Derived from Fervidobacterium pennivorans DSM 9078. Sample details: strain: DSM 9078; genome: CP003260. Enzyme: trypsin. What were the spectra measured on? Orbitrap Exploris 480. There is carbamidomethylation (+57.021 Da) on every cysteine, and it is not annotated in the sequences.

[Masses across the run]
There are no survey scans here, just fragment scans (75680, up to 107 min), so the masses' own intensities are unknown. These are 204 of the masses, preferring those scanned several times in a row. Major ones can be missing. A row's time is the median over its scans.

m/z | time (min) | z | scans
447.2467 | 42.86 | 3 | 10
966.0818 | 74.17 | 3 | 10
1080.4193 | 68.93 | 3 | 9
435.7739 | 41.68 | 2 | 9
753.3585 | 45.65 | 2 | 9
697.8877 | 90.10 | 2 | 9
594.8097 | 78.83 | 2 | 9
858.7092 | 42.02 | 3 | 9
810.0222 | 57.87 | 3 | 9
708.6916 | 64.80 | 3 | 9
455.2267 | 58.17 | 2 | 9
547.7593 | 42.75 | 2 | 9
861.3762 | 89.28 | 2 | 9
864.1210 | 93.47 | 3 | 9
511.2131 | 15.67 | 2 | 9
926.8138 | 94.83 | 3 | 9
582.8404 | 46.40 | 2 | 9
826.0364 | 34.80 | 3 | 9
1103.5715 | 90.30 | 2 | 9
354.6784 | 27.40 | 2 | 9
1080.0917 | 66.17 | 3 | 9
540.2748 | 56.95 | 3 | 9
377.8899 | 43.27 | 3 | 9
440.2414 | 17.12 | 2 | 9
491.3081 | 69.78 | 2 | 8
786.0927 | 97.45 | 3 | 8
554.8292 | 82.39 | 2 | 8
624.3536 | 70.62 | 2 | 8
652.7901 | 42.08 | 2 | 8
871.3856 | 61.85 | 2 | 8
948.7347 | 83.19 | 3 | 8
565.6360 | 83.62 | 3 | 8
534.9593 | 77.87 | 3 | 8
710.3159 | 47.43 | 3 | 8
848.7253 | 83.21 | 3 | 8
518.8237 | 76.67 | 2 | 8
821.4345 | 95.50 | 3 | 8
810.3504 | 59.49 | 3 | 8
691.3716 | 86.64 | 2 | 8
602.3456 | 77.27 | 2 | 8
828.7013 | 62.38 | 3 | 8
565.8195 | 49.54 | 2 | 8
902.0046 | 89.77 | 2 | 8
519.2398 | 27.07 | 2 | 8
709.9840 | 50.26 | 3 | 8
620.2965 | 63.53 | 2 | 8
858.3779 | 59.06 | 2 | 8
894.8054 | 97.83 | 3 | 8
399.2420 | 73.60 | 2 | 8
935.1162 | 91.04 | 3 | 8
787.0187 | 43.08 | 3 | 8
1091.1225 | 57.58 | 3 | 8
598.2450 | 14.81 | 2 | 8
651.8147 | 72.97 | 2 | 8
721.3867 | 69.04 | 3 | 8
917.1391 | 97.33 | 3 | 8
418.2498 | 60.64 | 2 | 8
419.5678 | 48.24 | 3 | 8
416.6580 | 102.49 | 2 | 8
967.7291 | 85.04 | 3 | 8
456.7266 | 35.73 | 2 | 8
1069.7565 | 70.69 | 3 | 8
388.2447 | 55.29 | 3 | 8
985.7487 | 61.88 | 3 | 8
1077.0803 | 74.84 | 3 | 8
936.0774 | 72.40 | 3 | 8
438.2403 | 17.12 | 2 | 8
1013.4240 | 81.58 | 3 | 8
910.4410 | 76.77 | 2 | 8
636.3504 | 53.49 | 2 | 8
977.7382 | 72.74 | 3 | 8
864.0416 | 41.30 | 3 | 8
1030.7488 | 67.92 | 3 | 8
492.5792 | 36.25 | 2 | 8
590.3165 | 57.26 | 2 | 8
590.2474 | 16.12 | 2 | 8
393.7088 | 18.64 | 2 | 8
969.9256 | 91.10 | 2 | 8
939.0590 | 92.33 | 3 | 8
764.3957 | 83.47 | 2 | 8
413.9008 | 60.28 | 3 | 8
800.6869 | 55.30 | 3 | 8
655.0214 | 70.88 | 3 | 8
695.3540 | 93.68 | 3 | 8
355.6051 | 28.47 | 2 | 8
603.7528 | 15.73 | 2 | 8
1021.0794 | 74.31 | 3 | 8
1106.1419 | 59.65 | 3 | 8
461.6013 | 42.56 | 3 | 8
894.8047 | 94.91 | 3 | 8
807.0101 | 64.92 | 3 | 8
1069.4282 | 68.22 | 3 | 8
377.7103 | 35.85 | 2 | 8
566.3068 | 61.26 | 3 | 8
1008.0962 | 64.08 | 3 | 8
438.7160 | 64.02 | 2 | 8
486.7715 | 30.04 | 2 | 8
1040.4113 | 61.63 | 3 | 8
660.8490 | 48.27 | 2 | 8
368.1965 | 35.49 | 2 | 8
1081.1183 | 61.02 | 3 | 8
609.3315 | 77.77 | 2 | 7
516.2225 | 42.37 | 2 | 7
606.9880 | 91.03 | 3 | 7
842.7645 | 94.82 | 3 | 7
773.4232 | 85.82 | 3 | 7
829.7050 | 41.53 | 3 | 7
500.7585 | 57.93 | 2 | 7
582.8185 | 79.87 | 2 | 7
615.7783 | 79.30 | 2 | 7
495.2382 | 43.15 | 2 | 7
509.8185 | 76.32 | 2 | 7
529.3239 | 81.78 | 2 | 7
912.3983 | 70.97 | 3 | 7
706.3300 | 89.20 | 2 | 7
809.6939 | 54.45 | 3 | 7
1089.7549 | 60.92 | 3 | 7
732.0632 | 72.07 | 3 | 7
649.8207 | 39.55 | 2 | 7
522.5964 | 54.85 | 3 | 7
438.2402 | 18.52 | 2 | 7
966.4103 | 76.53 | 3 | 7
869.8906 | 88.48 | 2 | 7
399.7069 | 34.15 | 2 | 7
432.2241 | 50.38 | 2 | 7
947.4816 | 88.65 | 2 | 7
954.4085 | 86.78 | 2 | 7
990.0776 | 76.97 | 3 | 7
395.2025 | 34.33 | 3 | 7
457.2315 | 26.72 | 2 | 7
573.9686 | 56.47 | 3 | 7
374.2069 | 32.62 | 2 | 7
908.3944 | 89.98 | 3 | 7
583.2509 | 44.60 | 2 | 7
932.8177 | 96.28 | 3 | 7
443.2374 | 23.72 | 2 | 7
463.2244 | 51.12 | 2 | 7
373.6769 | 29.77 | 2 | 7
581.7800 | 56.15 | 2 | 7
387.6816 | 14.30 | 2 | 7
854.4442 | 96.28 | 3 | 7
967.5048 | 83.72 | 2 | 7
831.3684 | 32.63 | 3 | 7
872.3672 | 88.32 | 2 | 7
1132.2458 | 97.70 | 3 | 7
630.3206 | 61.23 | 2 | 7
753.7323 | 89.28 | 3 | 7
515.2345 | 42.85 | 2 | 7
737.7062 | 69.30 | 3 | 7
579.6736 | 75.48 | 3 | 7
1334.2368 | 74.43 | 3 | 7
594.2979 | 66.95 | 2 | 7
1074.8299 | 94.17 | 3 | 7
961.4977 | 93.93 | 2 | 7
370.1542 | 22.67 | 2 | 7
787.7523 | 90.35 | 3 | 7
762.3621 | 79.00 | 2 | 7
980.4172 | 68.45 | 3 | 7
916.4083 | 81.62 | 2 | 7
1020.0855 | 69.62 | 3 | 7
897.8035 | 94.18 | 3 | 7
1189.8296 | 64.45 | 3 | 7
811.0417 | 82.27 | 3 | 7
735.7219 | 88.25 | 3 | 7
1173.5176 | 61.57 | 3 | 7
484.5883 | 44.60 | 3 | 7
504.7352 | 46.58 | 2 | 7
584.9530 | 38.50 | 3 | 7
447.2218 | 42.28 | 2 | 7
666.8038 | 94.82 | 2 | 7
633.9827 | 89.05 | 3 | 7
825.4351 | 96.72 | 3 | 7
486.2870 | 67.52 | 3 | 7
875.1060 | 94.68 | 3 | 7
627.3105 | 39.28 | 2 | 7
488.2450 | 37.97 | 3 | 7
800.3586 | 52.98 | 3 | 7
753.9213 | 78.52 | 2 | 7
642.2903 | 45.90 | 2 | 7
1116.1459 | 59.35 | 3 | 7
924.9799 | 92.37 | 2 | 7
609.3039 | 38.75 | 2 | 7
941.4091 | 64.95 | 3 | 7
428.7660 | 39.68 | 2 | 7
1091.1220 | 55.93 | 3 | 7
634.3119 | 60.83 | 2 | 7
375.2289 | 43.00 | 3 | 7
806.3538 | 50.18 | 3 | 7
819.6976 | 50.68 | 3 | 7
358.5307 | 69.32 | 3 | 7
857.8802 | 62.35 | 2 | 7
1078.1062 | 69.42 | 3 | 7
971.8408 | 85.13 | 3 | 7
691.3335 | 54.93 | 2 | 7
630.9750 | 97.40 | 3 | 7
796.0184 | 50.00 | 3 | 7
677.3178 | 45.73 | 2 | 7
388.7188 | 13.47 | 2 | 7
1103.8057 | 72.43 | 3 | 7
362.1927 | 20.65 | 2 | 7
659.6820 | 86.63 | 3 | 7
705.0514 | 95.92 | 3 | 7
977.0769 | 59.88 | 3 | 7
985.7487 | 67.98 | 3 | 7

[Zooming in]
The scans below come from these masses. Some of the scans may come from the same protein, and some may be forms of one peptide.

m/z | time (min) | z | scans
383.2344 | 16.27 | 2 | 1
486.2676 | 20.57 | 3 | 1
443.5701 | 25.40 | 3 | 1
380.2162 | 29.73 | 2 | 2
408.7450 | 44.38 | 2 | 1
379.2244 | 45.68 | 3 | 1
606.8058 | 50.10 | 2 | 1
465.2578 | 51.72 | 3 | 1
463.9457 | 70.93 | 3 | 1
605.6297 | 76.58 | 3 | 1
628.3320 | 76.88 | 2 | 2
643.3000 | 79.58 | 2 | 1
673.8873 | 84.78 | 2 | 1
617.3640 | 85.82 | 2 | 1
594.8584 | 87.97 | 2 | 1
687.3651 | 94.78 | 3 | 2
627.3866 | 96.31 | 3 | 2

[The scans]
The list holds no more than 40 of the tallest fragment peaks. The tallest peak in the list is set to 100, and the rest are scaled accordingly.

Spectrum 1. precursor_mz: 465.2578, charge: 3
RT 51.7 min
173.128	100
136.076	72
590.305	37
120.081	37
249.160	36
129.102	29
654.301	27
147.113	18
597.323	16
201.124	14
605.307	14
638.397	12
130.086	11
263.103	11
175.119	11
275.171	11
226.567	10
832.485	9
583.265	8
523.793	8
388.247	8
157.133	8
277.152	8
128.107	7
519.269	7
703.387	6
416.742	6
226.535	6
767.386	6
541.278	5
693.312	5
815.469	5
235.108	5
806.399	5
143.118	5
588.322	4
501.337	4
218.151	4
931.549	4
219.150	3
Peptide: TVFDVGHHILGAK
Confidence: almost certain, 99%
Source protein: Sugar phosphate isomerase/epimerase (Ferpe_1702, H9UE16)
Fragment annotation:
173.128	100 (a2)
136.076	72 (unassigned)
590.305	37 (unassigned)
120.081	37 (imm. F)
249.160	36 (unassigned)
129.102	29 (y1-H2O)
654.301	27 (unassigned)
147.113	18 (y1)
597.323	16 (y11++)
201.124	14 (b2)
605.307	14 (unassigned)
638.397	12 (y6)
130.086	11 (y1-NH3)
263.103	11 (int FD)
175.119	11 (unassigned)
275.171	11 (y3)
226.567	10 (unassigned)
832.485	9 (y8)
583.265	8 (unassigned)
523.793	8 (y10++)
388.247	8 (unassigned)
157.133	8 (unassigned)
277.152	8 (unassigned)
128.107	7 (unassigned)
519.269	7 (unassigned)
703.387	6 (unassigned)
416.742	6 (y8++)
226.535	6 (unassigned)
767.386	6 (unassigned)
541.278	5 (unassigned)
693.312	5 (unassigned)
815.469	5 (unassigned)
235.108	5 (int FD-CO)
806.399	5 (unassigned)
143.118	5 (unassigned)
588.322	4 (y11-H2O++)
501.337	4 (y5)
218.151	4 (y2)
931.549	4 (y9)
219.150	3 (unassigned)

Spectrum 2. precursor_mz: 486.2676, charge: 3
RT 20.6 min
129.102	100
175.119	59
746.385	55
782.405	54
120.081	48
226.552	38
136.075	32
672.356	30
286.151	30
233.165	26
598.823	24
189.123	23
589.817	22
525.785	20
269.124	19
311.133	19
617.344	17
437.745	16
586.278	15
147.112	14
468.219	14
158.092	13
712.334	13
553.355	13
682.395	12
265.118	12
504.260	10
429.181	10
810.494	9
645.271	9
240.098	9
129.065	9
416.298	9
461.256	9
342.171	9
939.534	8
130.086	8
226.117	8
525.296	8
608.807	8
Peptide: LFEQEKEHLRK
Confidence: almost certain, 99%
Source protein: Sugar phosphate isomerase/epimerase (Ferpe_1702, H9UE16)
Fragment annotation:
129.102	100 (y1-H2O)
175.119	59 (unassigned)
746.385	55 (unassigned)
782.405	54 (unassigned)
120.081	48 (imm. F)
226.552	38 (unassigned)
136.075	32 (unassigned)
672.356	30 (y10++)
286.151	30 (unassigned)
233.165	26 (a2)
598.823	24 (y9++)
189.123	23 (unassigned)
589.817	22 (y9-H2O++)
525.785	20 (y8-NH3++)
269.124	19 (unassigned)
311.133	19 (unassigned)
617.344	17 (unassigned)
437.745	16 (unassigned)
586.278	15 (unassigned)
147.112	14 (y1)
468.219	14 (unassigned)
158.092	13 (unassigned)
712.334	13 (unassigned)
553.355	13 (y4)
682.395	12 (y5)
265.118	12 (unassigned)
504.260	10 (unassigned)
429.181	10 (unassigned)
810.494	9 (y6)
645.271	9 (unassigned)
240.098	9 (unassigned)
129.065	9 (unassigned)
416.298	9 (y3)
461.256	9 (unassigned)
342.171	9 (unassigned)
939.534	8 (y7)
130.086	8 (y1-NH3)
226.117	8 (unassigned)
525.296	8 (y8-H2O++)
608.807	8 (unassigned)

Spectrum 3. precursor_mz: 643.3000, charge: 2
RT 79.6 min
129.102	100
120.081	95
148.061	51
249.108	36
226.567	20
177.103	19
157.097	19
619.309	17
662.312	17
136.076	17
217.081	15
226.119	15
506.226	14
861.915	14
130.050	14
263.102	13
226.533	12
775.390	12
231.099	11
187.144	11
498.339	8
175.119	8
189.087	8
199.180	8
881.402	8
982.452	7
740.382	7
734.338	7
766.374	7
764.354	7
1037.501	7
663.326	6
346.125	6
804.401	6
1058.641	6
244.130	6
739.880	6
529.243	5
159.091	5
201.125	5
Peptide: GVFDKDIFDTE
Confidence: almost certain, 99%
Source protein: Anti-sigma regulatory factor (Ser/Thr protein kinase) (Ferpe_1366, H9UD49)
Fragment annotation:
129.102	100 (a2)
120.081	95 (imm. F)
148.061	51 (y1)
249.108	36 (y2)
226.567	20 (unassigned)
177.103	19 (unassigned)
157.097	19 (b2)
619.309	17 (unassigned)
662.312	17 (b6)
136.076	17 (unassigned)
217.081	15 (int DT)
226.119	15 (unassigned)
506.226	14 (int FDKD)
861.915	14 (unassigned)
130.050	14 (y1-H2O)
263.102	13 (int FD)
226.533	12 (unassigned)
775.390	12 (b7)
231.099	11 (y2-H2O)
187.144	11 (unassigned)
498.339	8 (unassigned)
175.119	8 (unassigned)
189.087	8 (int DT-CO)
199.180	8 (unassigned)
881.402	8 (unassigned)
982.452	7 (y8)
740.382	7 (unassigned)
734.338	7 (unassigned)
766.374	7 (unassigned)
764.354	7 (unassigned)
1037.501	7 (b9)
663.326	6 (unassigned)
346.125	6 (y3-H2O)
804.401	6 (unassigned)
1058.641	6 (unassigned)
244.130	6 (int DK)
739.880	6 (unassigned)
529.243	5 (unassigned)
159.091	5 (unassigned)
201.125	5 (unassigned)

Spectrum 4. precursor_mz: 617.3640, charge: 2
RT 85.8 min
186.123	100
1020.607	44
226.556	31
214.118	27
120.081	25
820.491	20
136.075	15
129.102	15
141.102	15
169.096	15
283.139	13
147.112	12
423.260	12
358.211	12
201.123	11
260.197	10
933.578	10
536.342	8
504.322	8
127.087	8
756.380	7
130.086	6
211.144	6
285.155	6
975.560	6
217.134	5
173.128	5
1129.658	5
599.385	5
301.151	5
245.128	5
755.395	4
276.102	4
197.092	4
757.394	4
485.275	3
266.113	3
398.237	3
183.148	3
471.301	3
Peptide: NVSLGNLLYLK
Confidence: almost certain, 99%
Source protein: Anti-sigma regulatory factor (Ser/Thr protein kinase) (Ferpe_1366, H9UD49)
Fragment annotation:
186.123	100 (a2)
1020.607	44 (y9)
226.556	31 (unassigned)
214.118	27 (b2)
120.081	25 (unassigned)
820.491	20 (y7)
136.075	15 (imm. Y)
129.102	15 (y1-H2O)
141.102	15 (unassigned)
169.096	15 (unassigned)
283.139	13 (b3-H2O)
147.112	12 (y1)
423.260	12 (y3)
358.211	12 (unassigned)
201.123	11 (int SL)
260.197	10 (y2)
933.578	10 (y8)
536.342	8 (y4)
504.322	8 (unassigned)
127.087	8 (unassigned)
756.380	7 (unassigned)
130.086	6 (y1-NH3)
211.144	6 (unassigned)
285.155	6 (int LGN)
975.560	6 (unassigned)
217.134	5 (unassigned)
173.128	5 (int SL-CO)
1129.658	5 (unassigned)
599.385	5 (unassigned)
301.151	5 (b3)
245.128	5 (unassigned)
755.395	4 (unassigned)
276.102	4 (unassigned)
197.092	4 (b2-NH3)
757.394	4 (unassigned)
485.275	3 (unassigned)
266.113	3 (unassigned)
398.237	3 (int LGNL)
183.148	3 (unassigned)
471.301	3 (unassigned)

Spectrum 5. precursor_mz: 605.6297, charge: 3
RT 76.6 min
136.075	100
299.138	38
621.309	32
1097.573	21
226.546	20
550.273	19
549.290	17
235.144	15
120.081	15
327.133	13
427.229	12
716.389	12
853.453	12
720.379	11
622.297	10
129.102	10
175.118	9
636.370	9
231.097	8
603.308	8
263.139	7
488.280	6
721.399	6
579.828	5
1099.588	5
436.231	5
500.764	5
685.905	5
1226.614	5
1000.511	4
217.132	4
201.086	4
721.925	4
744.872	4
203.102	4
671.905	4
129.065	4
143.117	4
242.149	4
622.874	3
Peptide: YYYVEPFHIDEAIR
Confidence: almost certain, 99%
Source protein: Glycosyl transferase (Ferpe_1851, H9UEF8)
Fragment annotation:
136.075	100 (imm. Y)
299.138	38 (a2)
621.309	32 (unassigned)
1097.573	21 (y9)
226.546	20 (unassigned)
550.273	19 (unassigned)
549.290	17 (y9++)
235.144	15 (int YV-CO)
120.081	15 (imm. F)
327.133	13 (b2)
427.229	12 (y7++)
716.389	12 (y6)
853.453	12 (y7)
720.379	11 (unassigned)
622.297	10 (unassigned)
129.102	10 (unassigned)
175.118	9 (y1)
636.370	9 (unassigned)
231.097	8 (unassigned)
603.308	8 (y5)
263.139	7 (int YV)
488.280	6 (y4)
721.399	6 (unassigned)
579.828	5 (unassigned)
1099.588	5 (unassigned)
436.231	5 (unassigned)
500.764	5 (y8++)
685.905	5 (unassigned)
1226.614	5 (y10)
1000.511	4 (y8)
217.132	4 (unassigned)
201.086	4 (int EA)
721.925	4 (unassigned)
744.872	4 (y12++)
203.102	4 (unassigned)
671.905	4 (unassigned)
129.065	4 (unassigned)
143.117	4 (unassigned)
242.149	4 (unassigned)
622.874	3 (unassigned)

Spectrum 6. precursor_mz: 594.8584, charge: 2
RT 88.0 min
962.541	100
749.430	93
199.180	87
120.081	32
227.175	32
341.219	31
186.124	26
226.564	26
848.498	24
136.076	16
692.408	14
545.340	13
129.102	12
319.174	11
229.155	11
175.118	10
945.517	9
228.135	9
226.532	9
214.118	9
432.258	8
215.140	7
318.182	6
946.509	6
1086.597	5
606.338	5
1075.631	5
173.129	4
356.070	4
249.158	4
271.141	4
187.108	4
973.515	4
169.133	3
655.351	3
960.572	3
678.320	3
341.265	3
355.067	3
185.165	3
Peptide: LINVGFLIGSR
Confidence: almost certain, 99%
Source protein: Glycosyltransferase (Ferpe_1860, H9UEG7)
Fragment annotation:
962.541	100 (y9)
749.430	93 (y7)
199.180	87 (a2)
120.081	32 (imm. F)
227.175	32 (b2)
341.219	31 (b3)
186.124	26 (int NV-CO)
226.564	26 (unassigned)
848.498	24 (y8)
136.076	16 (unassigned)
692.408	14 (y6)
545.340	13 (y5)
129.102	12 (unassigned)
319.174	11 (y3)
229.155	11 (unassigned)
175.118	10 (y1)
945.517	9 (y9-NH3)
228.135	9 (int IN)
226.532	9 (unassigned)
214.118	9 (int NV)
432.258	8 (y4)
215.140	7 (unassigned)
318.182	6 (int GFL)
946.509	6 (unassigned)
1086.597	5 (unassigned)
606.338	5 (unassigned)
1075.631	5 (y10)
173.129	4 (unassigned)
356.070	4 (unassigned)
249.158	4 (unassigned)
271.141	4 (int NVG)
187.108	4 (unassigned)
973.515	4 (unassigned)
169.133	3 (unassigned)
655.351	3 (unassigned)
960.572	3 (unassigned)
678.320	3 (unassigned)
341.265	3 (unassigned)
355.067	3 (unassigned)
185.165	3 (unassigned)

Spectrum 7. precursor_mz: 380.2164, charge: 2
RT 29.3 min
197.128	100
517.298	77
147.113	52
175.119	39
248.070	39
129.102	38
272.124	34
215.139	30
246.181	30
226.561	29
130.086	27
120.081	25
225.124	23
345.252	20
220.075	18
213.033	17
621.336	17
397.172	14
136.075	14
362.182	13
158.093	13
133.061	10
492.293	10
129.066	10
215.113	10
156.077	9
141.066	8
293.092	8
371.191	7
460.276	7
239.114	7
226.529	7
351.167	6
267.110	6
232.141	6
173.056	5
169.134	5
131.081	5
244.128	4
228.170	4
Peptide: ELGDVVK
Confidence: highly likely, 95%
Source protein: Glycosyl transferase (Ferpe_1851, H9UEF8)
Fragment annotation:
197.128	100 (unassigned)
517.298	77 (y5)
147.113	52 (y1)
175.119	39 (unassigned)
248.070	39 (unassigned)
129.102	38 (y1-H2O)
272.124	34 (int GDV)
215.139	30 (a2)
246.181	30 (y2)
226.561	29 (unassigned)
130.086	27 (y1-NH3)
120.081	25 (unassigned)
225.124	23 (b2-H2O)
345.252	20 (y3)
220.075	18 (unassigned)
213.033	17 (unassigned)
621.336	17 (unassigned)
397.172	14 (b4-H2O)
136.075	14 (unassigned)
362.182	13 (unassigned)
158.093	13 (unassigned)
133.061	10 (unassigned)
492.293	10 (unassigned)
129.066	10 (unassigned)
215.113	10 (unassigned)
156.077	9 (unassigned)
141.066	8 (unassigned)
293.092	8 (unassigned)
371.191	7 (int GDVV)
460.276	7 (y4)
239.114	7 (unassigned)
226.529	7 (unassigned)
351.167	6 (unassigned)
267.110	6 (unassigned)
232.141	6 (unassigned)
173.056	5 (unassigned)
169.134	5 (unassigned)
131.081	5 (unassigned)
244.128	4 (unassigned)
228.170	4 (y2-H2O)

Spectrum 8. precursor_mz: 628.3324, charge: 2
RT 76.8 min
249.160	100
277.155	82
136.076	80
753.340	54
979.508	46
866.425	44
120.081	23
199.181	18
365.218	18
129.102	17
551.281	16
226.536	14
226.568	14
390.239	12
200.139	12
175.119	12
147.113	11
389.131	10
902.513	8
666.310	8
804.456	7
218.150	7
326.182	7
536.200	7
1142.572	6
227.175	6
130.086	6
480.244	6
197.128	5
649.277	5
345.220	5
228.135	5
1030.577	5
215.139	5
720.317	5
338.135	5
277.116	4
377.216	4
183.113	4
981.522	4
Peptide: LYLISDADFAK
Confidence: almost certain, 99%
Source protein: Glycosyl transferase (Ferpe_1851, H9UEF8)
Fragment annotation:
249.160	100 (a2)
277.155	82 (b2)
136.076	80 (imm. Y)
753.340	54 (y7)
979.508	46 (y9)
866.425	44 (y8)
120.081	23 (imm. F)
199.181	18 (int LI-CO)
365.218	18 (y3)
129.102	17 (y1-H2O)
551.281	16 (y5)
226.536	14 (unassigned)
226.568	14 (unassigned)
390.239	12 (b3)
200.139	12 (y2-H2O)
175.119	12 (unassigned)
147.113	11 (y1)
389.131	10 (int SDAD)
902.513	8 (unassigned)
666.310	8 (y6)
804.456	7 (unassigned)
218.150	7 (y2)
326.182	7 (unassigned)
536.200	7 (unassigned)
1142.572	6 (y10)
227.175	6 (int LI)
130.086	6 (y1-NH3)
480.244	6 (y4)
197.128	5 (unassigned)
649.277	5 (y6-NH3)
345.220	5 (unassigned)
228.135	5 (unassigned)
1030.577	5 (unassigned)
215.139	5 (unassigned)
720.317	5 (unassigned)
338.135	5 (unassigned)
277.116	4 (unassigned)
377.216	4 (unassigned)
183.113	4 (unassigned)
981.522	4 (unassigned)

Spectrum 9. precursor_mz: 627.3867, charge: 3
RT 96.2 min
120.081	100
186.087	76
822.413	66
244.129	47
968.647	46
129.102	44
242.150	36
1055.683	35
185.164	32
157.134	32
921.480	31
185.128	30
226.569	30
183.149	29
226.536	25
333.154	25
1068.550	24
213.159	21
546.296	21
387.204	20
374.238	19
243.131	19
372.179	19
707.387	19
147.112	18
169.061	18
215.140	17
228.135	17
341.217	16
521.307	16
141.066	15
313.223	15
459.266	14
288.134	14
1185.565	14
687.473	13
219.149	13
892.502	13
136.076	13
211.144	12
Peptide: IAGVIEEISPAIVSLIKK
Confidence: highly likely, 90%
Source protein: Glycosyltransferase (Ferpe_1860, H9UEG7)
Fragment annotation:
120.081	100 (unassigned)
186.087	76 (unassigned)
822.413	66 (unassigned)
244.129	47 (unassigned)
968.647	46 (y9)
129.102	44 (y1-H2O)
242.150	36 (b3)
1055.683	35 (y10)
185.164	32 (unassigned)
157.134	32 (a2)
921.480	31 (unassigned)
185.128	30 (b2)
226.569	30 (unassigned)
183.149	29 (unassigned)
226.536	25 (unassigned)
333.154	25 (unassigned)
1068.550	24 (unassigned)
213.159	21 (unassigned)
546.296	21 (unassigned)
387.204	20 (unassigned)
374.238	19 (unassigned)
243.131	19 (unassigned)
372.179	19 (unassigned)
707.387	19 (unassigned)
147.112	18 (y1)
169.061	18 (unassigned)
215.140	17 (unassigned)
228.135	17 (int AGV)
341.217	16 (b4)
521.307	16 (unassigned)
141.066	15 (unassigned)
313.223	15 (a4)
459.266	14 (unassigned)
288.134	14 (unassigned)
1185.565	14 (unassigned)
687.473	13 (y6)
219.149	13 (unassigned)
892.502	13 (unassigned)
136.076	13 (unassigned)
211.144	12 (unassigned)
Probable co-eluting peptide: ANFVDWFGGLK, charge 2, m/z 627.32; its peaks: 186.087: b2; 333.154: b3; 374.238: y4; 521.307: y5; 707.387: y6; 822.413: y7; 921.480: y8; 1068.550: y9

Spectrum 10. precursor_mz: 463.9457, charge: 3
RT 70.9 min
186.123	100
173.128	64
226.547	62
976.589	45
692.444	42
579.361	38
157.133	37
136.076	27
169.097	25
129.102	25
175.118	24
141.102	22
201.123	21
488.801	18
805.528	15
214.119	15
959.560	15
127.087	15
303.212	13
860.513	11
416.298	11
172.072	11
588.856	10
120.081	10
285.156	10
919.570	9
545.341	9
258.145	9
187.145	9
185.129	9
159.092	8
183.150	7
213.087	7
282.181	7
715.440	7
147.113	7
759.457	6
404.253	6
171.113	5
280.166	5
Relative to scan 4, this peptide measures about 156.10 Da heavier. The peaks in common include scan 4's b2. Moved by the same mass: scan 4's y1 to 303.212 (y2 here), y2 to 416.298 (y3 here), y3 to 579.361 (y4 here), y4 to 692.444 (y5 here), y7 to 976.589 (y8 here).
Peptide: NVSLGNLLYLKR
Confidence: almost certain, 99%
Source protein: Anti-sigma regulatory factor (Ser/Thr protein kinase) (Ferpe_1366, H9UD49)
Fragment annotation:
186.123	100 (a2)
173.128	64 (int SL-CO)
226.547	62 (unassigned)
976.589	45 (y8)
692.444	42 (y5)
579.361	38 (y4)
157.133	37 (unassigned)
136.076	27 (imm. Y)
169.097	25 (unassigned)
129.102	25 (unassigned)
175.118	24 (y1)
141.102	22 (unassigned)
201.123	21 (int SL)
488.801	18 (y8++)
805.528	15 (y6)
214.119	15 (b2)
959.560	15 (y8-NH3)
127.087	15 (unassigned)
303.212	13 (y2)
860.513	11 (unassigned)
416.298	11 (y3)
172.072	11 (int GN)
588.856	10 (y10++)
120.081	10 (unassigned)
285.156	10 (int LGN)
919.570	9 (y7)
545.341	9 (y9++)
258.145	9 (int SLG)
187.145	9 (unassigned)
185.129	9 (unassigned)
159.092	8 (unassigned)
183.150	7 (unassigned)
213.087	7 (unassigned)
282.181	7 (unassigned)
715.440	7 (unassigned)
147.113	7 (unassigned)
759.457	6 (unassigned)
404.253	6 (unassigned)
171.113	5 (int LG)
280.166	5 (unassigned)

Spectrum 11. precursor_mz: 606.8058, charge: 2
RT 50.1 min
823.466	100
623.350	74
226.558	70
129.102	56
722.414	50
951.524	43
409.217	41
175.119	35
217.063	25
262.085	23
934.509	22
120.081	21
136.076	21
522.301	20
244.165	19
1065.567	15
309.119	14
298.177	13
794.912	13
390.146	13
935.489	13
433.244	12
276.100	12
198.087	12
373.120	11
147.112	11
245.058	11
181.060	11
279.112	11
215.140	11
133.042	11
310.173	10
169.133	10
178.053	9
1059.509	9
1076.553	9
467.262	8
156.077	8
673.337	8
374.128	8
Peptide: M(+15.99)NQTVTISFR
Confidence: almost certain, 99%
Source protein: Anti-sigma regulatory factor (Ser/Thr protein kinase) (Ferpe_1366, H9UD49)
Fragment annotation:
823.466	100 (y7)
623.350	74 (y5)
226.558	70 (unassigned)
129.102	56 (unassigned)
722.414	50 (y6)
951.524	43 (y8)
409.217	41 (y3)
175.119	35 (y1)
217.063	25 (unassigned)
262.085	23 (b2)
934.509	22 (unassigned)
120.081	21 (imm. F)
136.076	21 (unassigned)
522.301	20 (y4)
244.165	19 (unassigned)
1065.567	15 (y9)
309.119	14 (unassigned)
298.177	13 (unassigned)
794.912	13 (unassigned)
390.146	13 (b3)
935.489	13 (unassigned)
433.244	12 (unassigned)
276.100	12 (unassigned)
198.087	12 (b2-CH4SO)
373.120	11 (b3-NH3)
147.112	11 (unassigned)
245.058	11 (b2-NH3)
181.060	11 (unassigned)
279.112	11 (unassigned)
215.140	11 (int TI)
133.042	11 (unassigned)
310.173	10 (unassigned)
169.133	10 (unassigned)
178.053	9 (unassigned)
1059.509	9 (unassigned)
1076.553	9 (unassigned)
467.262	8 (y8-H2O++)
156.077	8 (unassigned)
673.337	8 (unassigned)
374.128	8 (unassigned)

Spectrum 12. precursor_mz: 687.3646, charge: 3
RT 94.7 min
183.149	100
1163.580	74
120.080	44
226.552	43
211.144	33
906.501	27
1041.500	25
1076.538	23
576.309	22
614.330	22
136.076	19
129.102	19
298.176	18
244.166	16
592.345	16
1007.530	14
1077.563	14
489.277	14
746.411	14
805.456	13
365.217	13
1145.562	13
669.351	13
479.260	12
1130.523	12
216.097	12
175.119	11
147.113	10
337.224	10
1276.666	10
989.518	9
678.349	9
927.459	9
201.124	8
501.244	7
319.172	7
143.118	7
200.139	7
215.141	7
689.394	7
Peptide: YTVHLPTDNITNVLNAFK
Confidence: almost certain, 99%
Source protein: Sugar phosphate isomerase/epimerase (Ferpe_1702, H9UE16)
Fragment annotation:
183.149	100 (unassigned)
1163.580	74 (unassigned)
120.080	44 (imm. F)
226.552	43 (unassigned)
211.144	33 (unassigned)
906.501	27 (y8)
1041.500	25 (b9)
1076.538	23 (unassigned)
576.309	22 (unassigned)
614.330	22 (b5)
136.076	19 (imm. Y)
129.102	19 (y1-H2O)
298.176	18 (unassigned)
244.166	16 (unassigned)
592.345	16 (y5)
1007.530	14 (unassigned)
1077.563	14 (unassigned)
489.277	14 (unassigned)
746.411	14 (unassigned)
805.456	13 (y7)
365.217	13 (y3)
1145.562	13 (unassigned)
669.351	13 (unassigned)
479.260	12 (y4)
1130.523	12 (unassigned)
216.097	12 (unassigned)
175.119	11 (unassigned)
147.113	10 (y1)
337.224	10 (unassigned)
1276.666	10 (unassigned)
989.518	9 (unassigned)
678.349	9 (unassigned)
927.459	9 (b8)
201.124	8 (unassigned)
501.244	7 (b4)
319.172	7 (unassigned)
143.118	7 (unassigned)
200.139	7 (unassigned)
215.141	7 (unassigned)
689.394	7 (unassigned)

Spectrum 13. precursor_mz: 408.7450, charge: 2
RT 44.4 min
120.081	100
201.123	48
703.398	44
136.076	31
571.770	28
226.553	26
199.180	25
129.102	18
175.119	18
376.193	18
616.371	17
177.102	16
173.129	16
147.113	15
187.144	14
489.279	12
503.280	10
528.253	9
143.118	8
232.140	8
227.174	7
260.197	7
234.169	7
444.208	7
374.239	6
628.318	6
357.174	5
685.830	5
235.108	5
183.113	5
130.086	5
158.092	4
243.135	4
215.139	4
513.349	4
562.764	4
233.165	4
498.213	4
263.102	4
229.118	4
Peptide: ISIENLK
Confidence: highly likely, 90%
Other possibilities: LSLENLK (less likely, 5%)
The sequence fits with Ile and with Leu.
Source protein: Sugar phosphate isomerase/epimerase (Ferpe_1702, H9UE16)
Fragment annotation (top candidate):
120.081	100 (unassigned)
201.123	48 (b2)
703.398	44 (y6)
136.076	31 (unassigned)
571.770	28 (unassigned)
226.553	26 (unassigned)
199.180	25 (unassigned)
129.102	18 (y1-H2O)
175.119	18 (unassigned)
376.193	18 (unassigned)
616.371	17 (y5)
177.102	16 (unassigned)
173.129	16 (a2)
147.113	15 (y1)
187.144	14 (unassigned)
489.279	12 (unassigned)
503.280	10 (y4)
528.253	9 (unassigned)
143.118	8 (unassigned)
232.140	8 (unassigned)
227.174	7 (unassigned)
260.197	7 (y2)
234.169	7 (unassigned)
444.208	7 (int SIEN)
374.239	6 (y3)
628.318	6 (unassigned)
357.174	5 (int IEN)
685.830	5 (unassigned)
235.108	5 (unassigned)
183.113	5 (b2-H2O)
130.086	5 (y1-NH3)
158.092	4 (unassigned)
243.135	4 (unassigned)
215.139	4 (unassigned)
513.349	4 (unassigned)
562.764	4 (unassigned)
233.165	4 (unassigned)
498.213	4 (unassigned)
263.102	4 (unassigned)
229.118	4 (unassigned)

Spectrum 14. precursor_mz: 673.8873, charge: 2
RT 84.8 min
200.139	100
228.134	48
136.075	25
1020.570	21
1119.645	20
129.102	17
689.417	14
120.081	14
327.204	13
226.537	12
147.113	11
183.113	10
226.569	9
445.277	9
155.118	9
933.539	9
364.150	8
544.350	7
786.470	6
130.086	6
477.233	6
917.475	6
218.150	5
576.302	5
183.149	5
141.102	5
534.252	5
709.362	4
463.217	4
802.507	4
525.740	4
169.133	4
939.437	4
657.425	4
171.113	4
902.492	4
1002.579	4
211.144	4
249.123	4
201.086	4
Peptide: NIVSFEIVNIAK
Confidence: almost certain, 99%
Source protein: Glycosyl transferase (Ferpe_1851, H9UEF8)
Fragment annotation:
200.139	100 (a2)
228.134	48 (b2)
136.075	25 (unassigned)
1020.570	21 (y9)
1119.645	20 (y10)
129.102	17 (y1-H2O)
689.417	14 (unassigned)
120.081	14 (imm. F)
327.204	13 (b3)
226.537	12 (unassigned)
147.113	11 (y1)
183.113	10 (unassigned)
226.569	9 (unassigned)
445.277	9 (y4)
155.118	9 (unassigned)
933.539	9 (y8)
364.150	8 (int SFE)
544.350	7 (y5)
786.470	6 (y7)
130.086	6 (y1-NH3)
477.233	6 (int SFEI)
917.475	6 (unassigned)
218.150	5 (y2)
576.302	5 (unassigned)
183.149	5 (unassigned)
141.102	5 (unassigned)
534.252	5 (unassigned)
709.362	4 (unassigned)
463.217	4 (int VSFE)
802.507	4 (unassigned)
525.740	4 (unassigned)
169.133	4 (unassigned)
939.437	4 (unassigned)
657.425	4 (y6)
171.113	4 (unassigned)
902.492	4 (b8)
1002.579	4 (unassigned)
211.144	4 (unassigned)
249.123	4 (unassigned)
201.086	4 (unassigned)

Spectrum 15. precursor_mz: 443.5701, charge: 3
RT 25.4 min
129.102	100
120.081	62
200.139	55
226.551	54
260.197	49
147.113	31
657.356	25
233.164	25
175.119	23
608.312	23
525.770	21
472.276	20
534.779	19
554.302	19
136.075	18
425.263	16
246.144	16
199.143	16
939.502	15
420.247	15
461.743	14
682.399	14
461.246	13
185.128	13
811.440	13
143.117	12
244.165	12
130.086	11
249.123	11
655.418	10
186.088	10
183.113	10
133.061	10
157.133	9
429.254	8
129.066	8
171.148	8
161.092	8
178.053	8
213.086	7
Compared with scan 2, this peptide measures about 128.09 Da lighter. Moved by the same mass, divided by the ion's charge: that scan's y4 to 425.263 (y3 here), y5 to 554.302 (y4 here), y6 to 682.399 (y5 here), y7 to 811.440 (y6 here), y9++ to 534.779 (y8++ here).
Peptide: LFEQEKEHLR
Confidence: almost certain, 99%
Source protein: Sugar phosphate isomerase/epimerase (Ferpe_1702, H9UE16)
Fragment annotation:
129.102	100 (unassigned)
120.081	62 (imm. F)
200.139	55 (unassigned)
226.551	54 (unassigned)
260.197	49 (unassigned)
147.113	31 (unassigned)
657.356	25 (unassigned)
233.164	25 (a2)
175.119	23 (y1)
608.312	23 (y9++)
525.770	21 (y8-H2O++)
472.276	20 (unassigned)
534.779	19 (y8++)
554.302	19 (y4)
136.075	18 (unassigned)
425.263	16 (y3)
246.144	16 (unassigned)
199.143	16 (unassigned)
939.502	15 (y7)
420.247	15 (unassigned)
461.743	14 (y7-NH3++)
682.399	14 (y5)
461.246	13 (y7-H2O++)
185.128	13 (unassigned)
811.440	13 (y6)
143.117	12 (unassigned)
244.165	12 (unassigned)
130.086	11 (unassigned)
249.123	11 (unassigned)
655.418	10 (unassigned)
186.088	10 (unassigned)
183.113	10 (unassigned)
133.061	10 (unassigned)
157.133	9 (unassigned)
429.254	8 (unassigned)
129.066	8 (unassigned)
171.148	8 (unassigned)
161.092	8 (unassigned)
178.053	8 (unassigned)
213.086	7 (unassigned)

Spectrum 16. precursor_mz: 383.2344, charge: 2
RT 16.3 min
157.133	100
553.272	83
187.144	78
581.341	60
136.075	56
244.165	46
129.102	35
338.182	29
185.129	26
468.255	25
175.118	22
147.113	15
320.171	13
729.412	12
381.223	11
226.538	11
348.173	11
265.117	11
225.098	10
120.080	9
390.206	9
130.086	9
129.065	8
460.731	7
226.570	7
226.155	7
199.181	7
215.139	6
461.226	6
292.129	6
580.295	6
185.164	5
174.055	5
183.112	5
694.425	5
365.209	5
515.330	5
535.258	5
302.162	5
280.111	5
Peptide: ALLSHPK
Confidence: almost certain, 99%
Source protein: Sugar phosphate isomerase/epimerase (Ferpe_1702, H9UE16)
Fragment annotation:
157.133	100 (a2)
553.272	83 (unassigned)
187.144	78 (unassigned)
581.341	60 (y5)
136.075	56 (unassigned)
244.165	46 (y2)
129.102	35 (y1-H2O)
338.182	29 (int LSH)
185.129	26 (b2)
468.255	25 (y4)
175.118	22 (unassigned)
147.113	15 (y1)
320.171	13 (int LSH-H2O)
729.412	12 (unassigned)
381.223	11 (y3)
226.538	11 (unassigned)
348.173	11 (unassigned)
265.117	11 (unassigned)
225.098	10 (unassigned)
120.080	9 (unassigned)
390.206	9 (unassigned)
130.086	9 (y1-NH3)
129.065	8 (unassigned)
460.731	7 (unassigned)
226.570	7 (unassigned)
226.155	7 (y2-H2O)
199.181	7 (unassigned)
215.139	6 (unassigned)
461.226	6 (unassigned)
292.129	6 (unassigned)
580.295	6 (unassigned)
185.164	5 (unassigned)
174.055	5 (unassigned)
183.112	5 (unassigned)
694.425	5 (y6)
365.209	5 (unassigned)
515.330	5 (unassigned)
535.258	5 (unassigned)
302.162	5 (unassigned)
280.111	5 (unassigned)

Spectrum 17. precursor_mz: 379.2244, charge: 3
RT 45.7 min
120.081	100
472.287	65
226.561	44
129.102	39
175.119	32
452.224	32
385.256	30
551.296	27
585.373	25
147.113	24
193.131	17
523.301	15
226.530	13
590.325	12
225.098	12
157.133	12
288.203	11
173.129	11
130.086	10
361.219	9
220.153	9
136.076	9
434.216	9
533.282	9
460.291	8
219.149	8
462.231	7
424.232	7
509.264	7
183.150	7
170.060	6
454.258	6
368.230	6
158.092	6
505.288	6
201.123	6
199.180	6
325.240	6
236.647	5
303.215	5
Peptide: HSGLGVISPLR
Confidence: almost certain, 99%
Source protein: Glycosyl transferase (Ferpe_1851, H9UEF8)
Fragment annotation:
120.081	100 (unassigned)
472.287	65 (y4)
226.561	44 (unassigned)
129.102	39 (unassigned)
175.119	32 (y1)
452.224	32 (b5)
385.256	30 (y3)
551.296	27 (b6)
585.373	25 (y5)
147.113	24 (unassigned)
193.131	17 (y3++)
523.301	15 (a6)
226.530	13 (unassigned)
590.325	12 (unassigned)
225.098	12 (b2)
157.133	12 (unassigned)
288.203	11 (y2)
173.129	11 (int IS-CO)
130.086	10 (unassigned)
361.219	9 (unassigned)
220.153	9 (unassigned)
136.076	9 (unassigned)
434.216	9 (b5-H2O)
533.282	9 (b6-H2O)
460.291	8 (unassigned)
219.149	8 (unassigned)
462.231	7 (unassigned)
424.232	7 (a5)
509.264	7 (unassigned)
183.150	7 (unassigned)
170.060	6 (unassigned)
454.258	6 (unassigned)
368.230	6 (y3-NH3)
158.092	6 (y1-NH3)
505.288	6 (unassigned)
201.123	6 (int IS)
199.180	6 (unassigned)
325.240	6 (unassigned)
236.647	5 (y4++)
303.215	5 (unassigned)

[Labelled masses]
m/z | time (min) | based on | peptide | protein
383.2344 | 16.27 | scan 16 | ALLSHPK | Sugar phosphate isomerase/epimerase (H9UE16)
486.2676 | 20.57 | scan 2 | LFEQEKEHLRK | Sugar phosphate isomerase/epimerase (H9UE16)
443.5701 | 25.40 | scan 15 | LFEQEKEHLR | Sugar phosphate isomerase/epimerase (H9UE16)
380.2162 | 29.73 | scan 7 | ELGDVVK | Glycosyl transferase (H9UEF8)
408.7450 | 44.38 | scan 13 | ISIENLK | Sugar phosphate isomerase/epimerase (H9UE16)
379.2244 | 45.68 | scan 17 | HSGLGVISPLR | Glycosyl transferase (H9UEF8)
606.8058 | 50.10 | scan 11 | M(+15.99)NQTVTISFR | Anti-sigma regulatory factor (Ser/Thr protein kinase) (H9UD49)
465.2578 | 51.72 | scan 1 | TVFDVGHHILGAK | Sugar phosphate isomerase/epimerase (H9UE16)
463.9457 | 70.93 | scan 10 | NVSLGNLLYLKR | Anti-sigma regulatory factor (Ser/Thr protein kinase) (H9UD49)
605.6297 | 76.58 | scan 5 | YYYVEPFHIDEAIR | Glycosyl transferase (H9UEF8)
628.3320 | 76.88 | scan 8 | LYLISDADFAK | Glycosyl transferase (H9UEF8)
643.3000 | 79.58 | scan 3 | GVFDKDIFDTE | Anti-sigma regulatory factor (Ser/Thr protein kinase) (H9UD49)
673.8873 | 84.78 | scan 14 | NIVSFEIVNIAK | Glycosyl transferase (H9UEF8)
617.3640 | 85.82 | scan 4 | NVSLGNLLYLK | Anti-sigma regulatory factor (Ser/Thr protein kinase) (H9UD49)
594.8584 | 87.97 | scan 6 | LINVGFLIGSR | Glycosyltransferase (H9UEG7)
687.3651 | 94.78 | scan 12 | YTVHLPTDNITNVLNAFK | Sugar phosphate isomerase/epimerase (H9UE16)
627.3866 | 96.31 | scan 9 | IAGVIEEISPAIVSLIKK | Glycosyltransferase (H9UEG7)

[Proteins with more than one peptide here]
- Scans 1, 2, 12, 13, 15 and 16: 6 peptides of Sugar phosphate isomerase/epimerase (Ferpe_1702, H9UE16). These scans cover residues 47-57, 66-83, 112-125 and 134-146 of its 225 residues.
- Scans 3, 4, 10 and 11: 4 peptides of Anti-sigma regulatory factor (Ser/Thr protein kinase) (Ferpe_1366, H9UD49). These scans cover residues 1-10, 31-41 and 120-131 of its 153 residues.
- Scans 5, 7, 8, 14 and 17: 5 peptides of Glycosyl transferase (Ferpe_1851, H9UEF8). These scans cover residues 591-601, 702-712, 720-733 and 796-814 of its 878 residues.
- Scans 6 and 9: 2 peptides of Glycosyltransferase (Ferpe_1860, H9UEG7). These scans cover residues 116-133 and 151-161 of its 281 residues.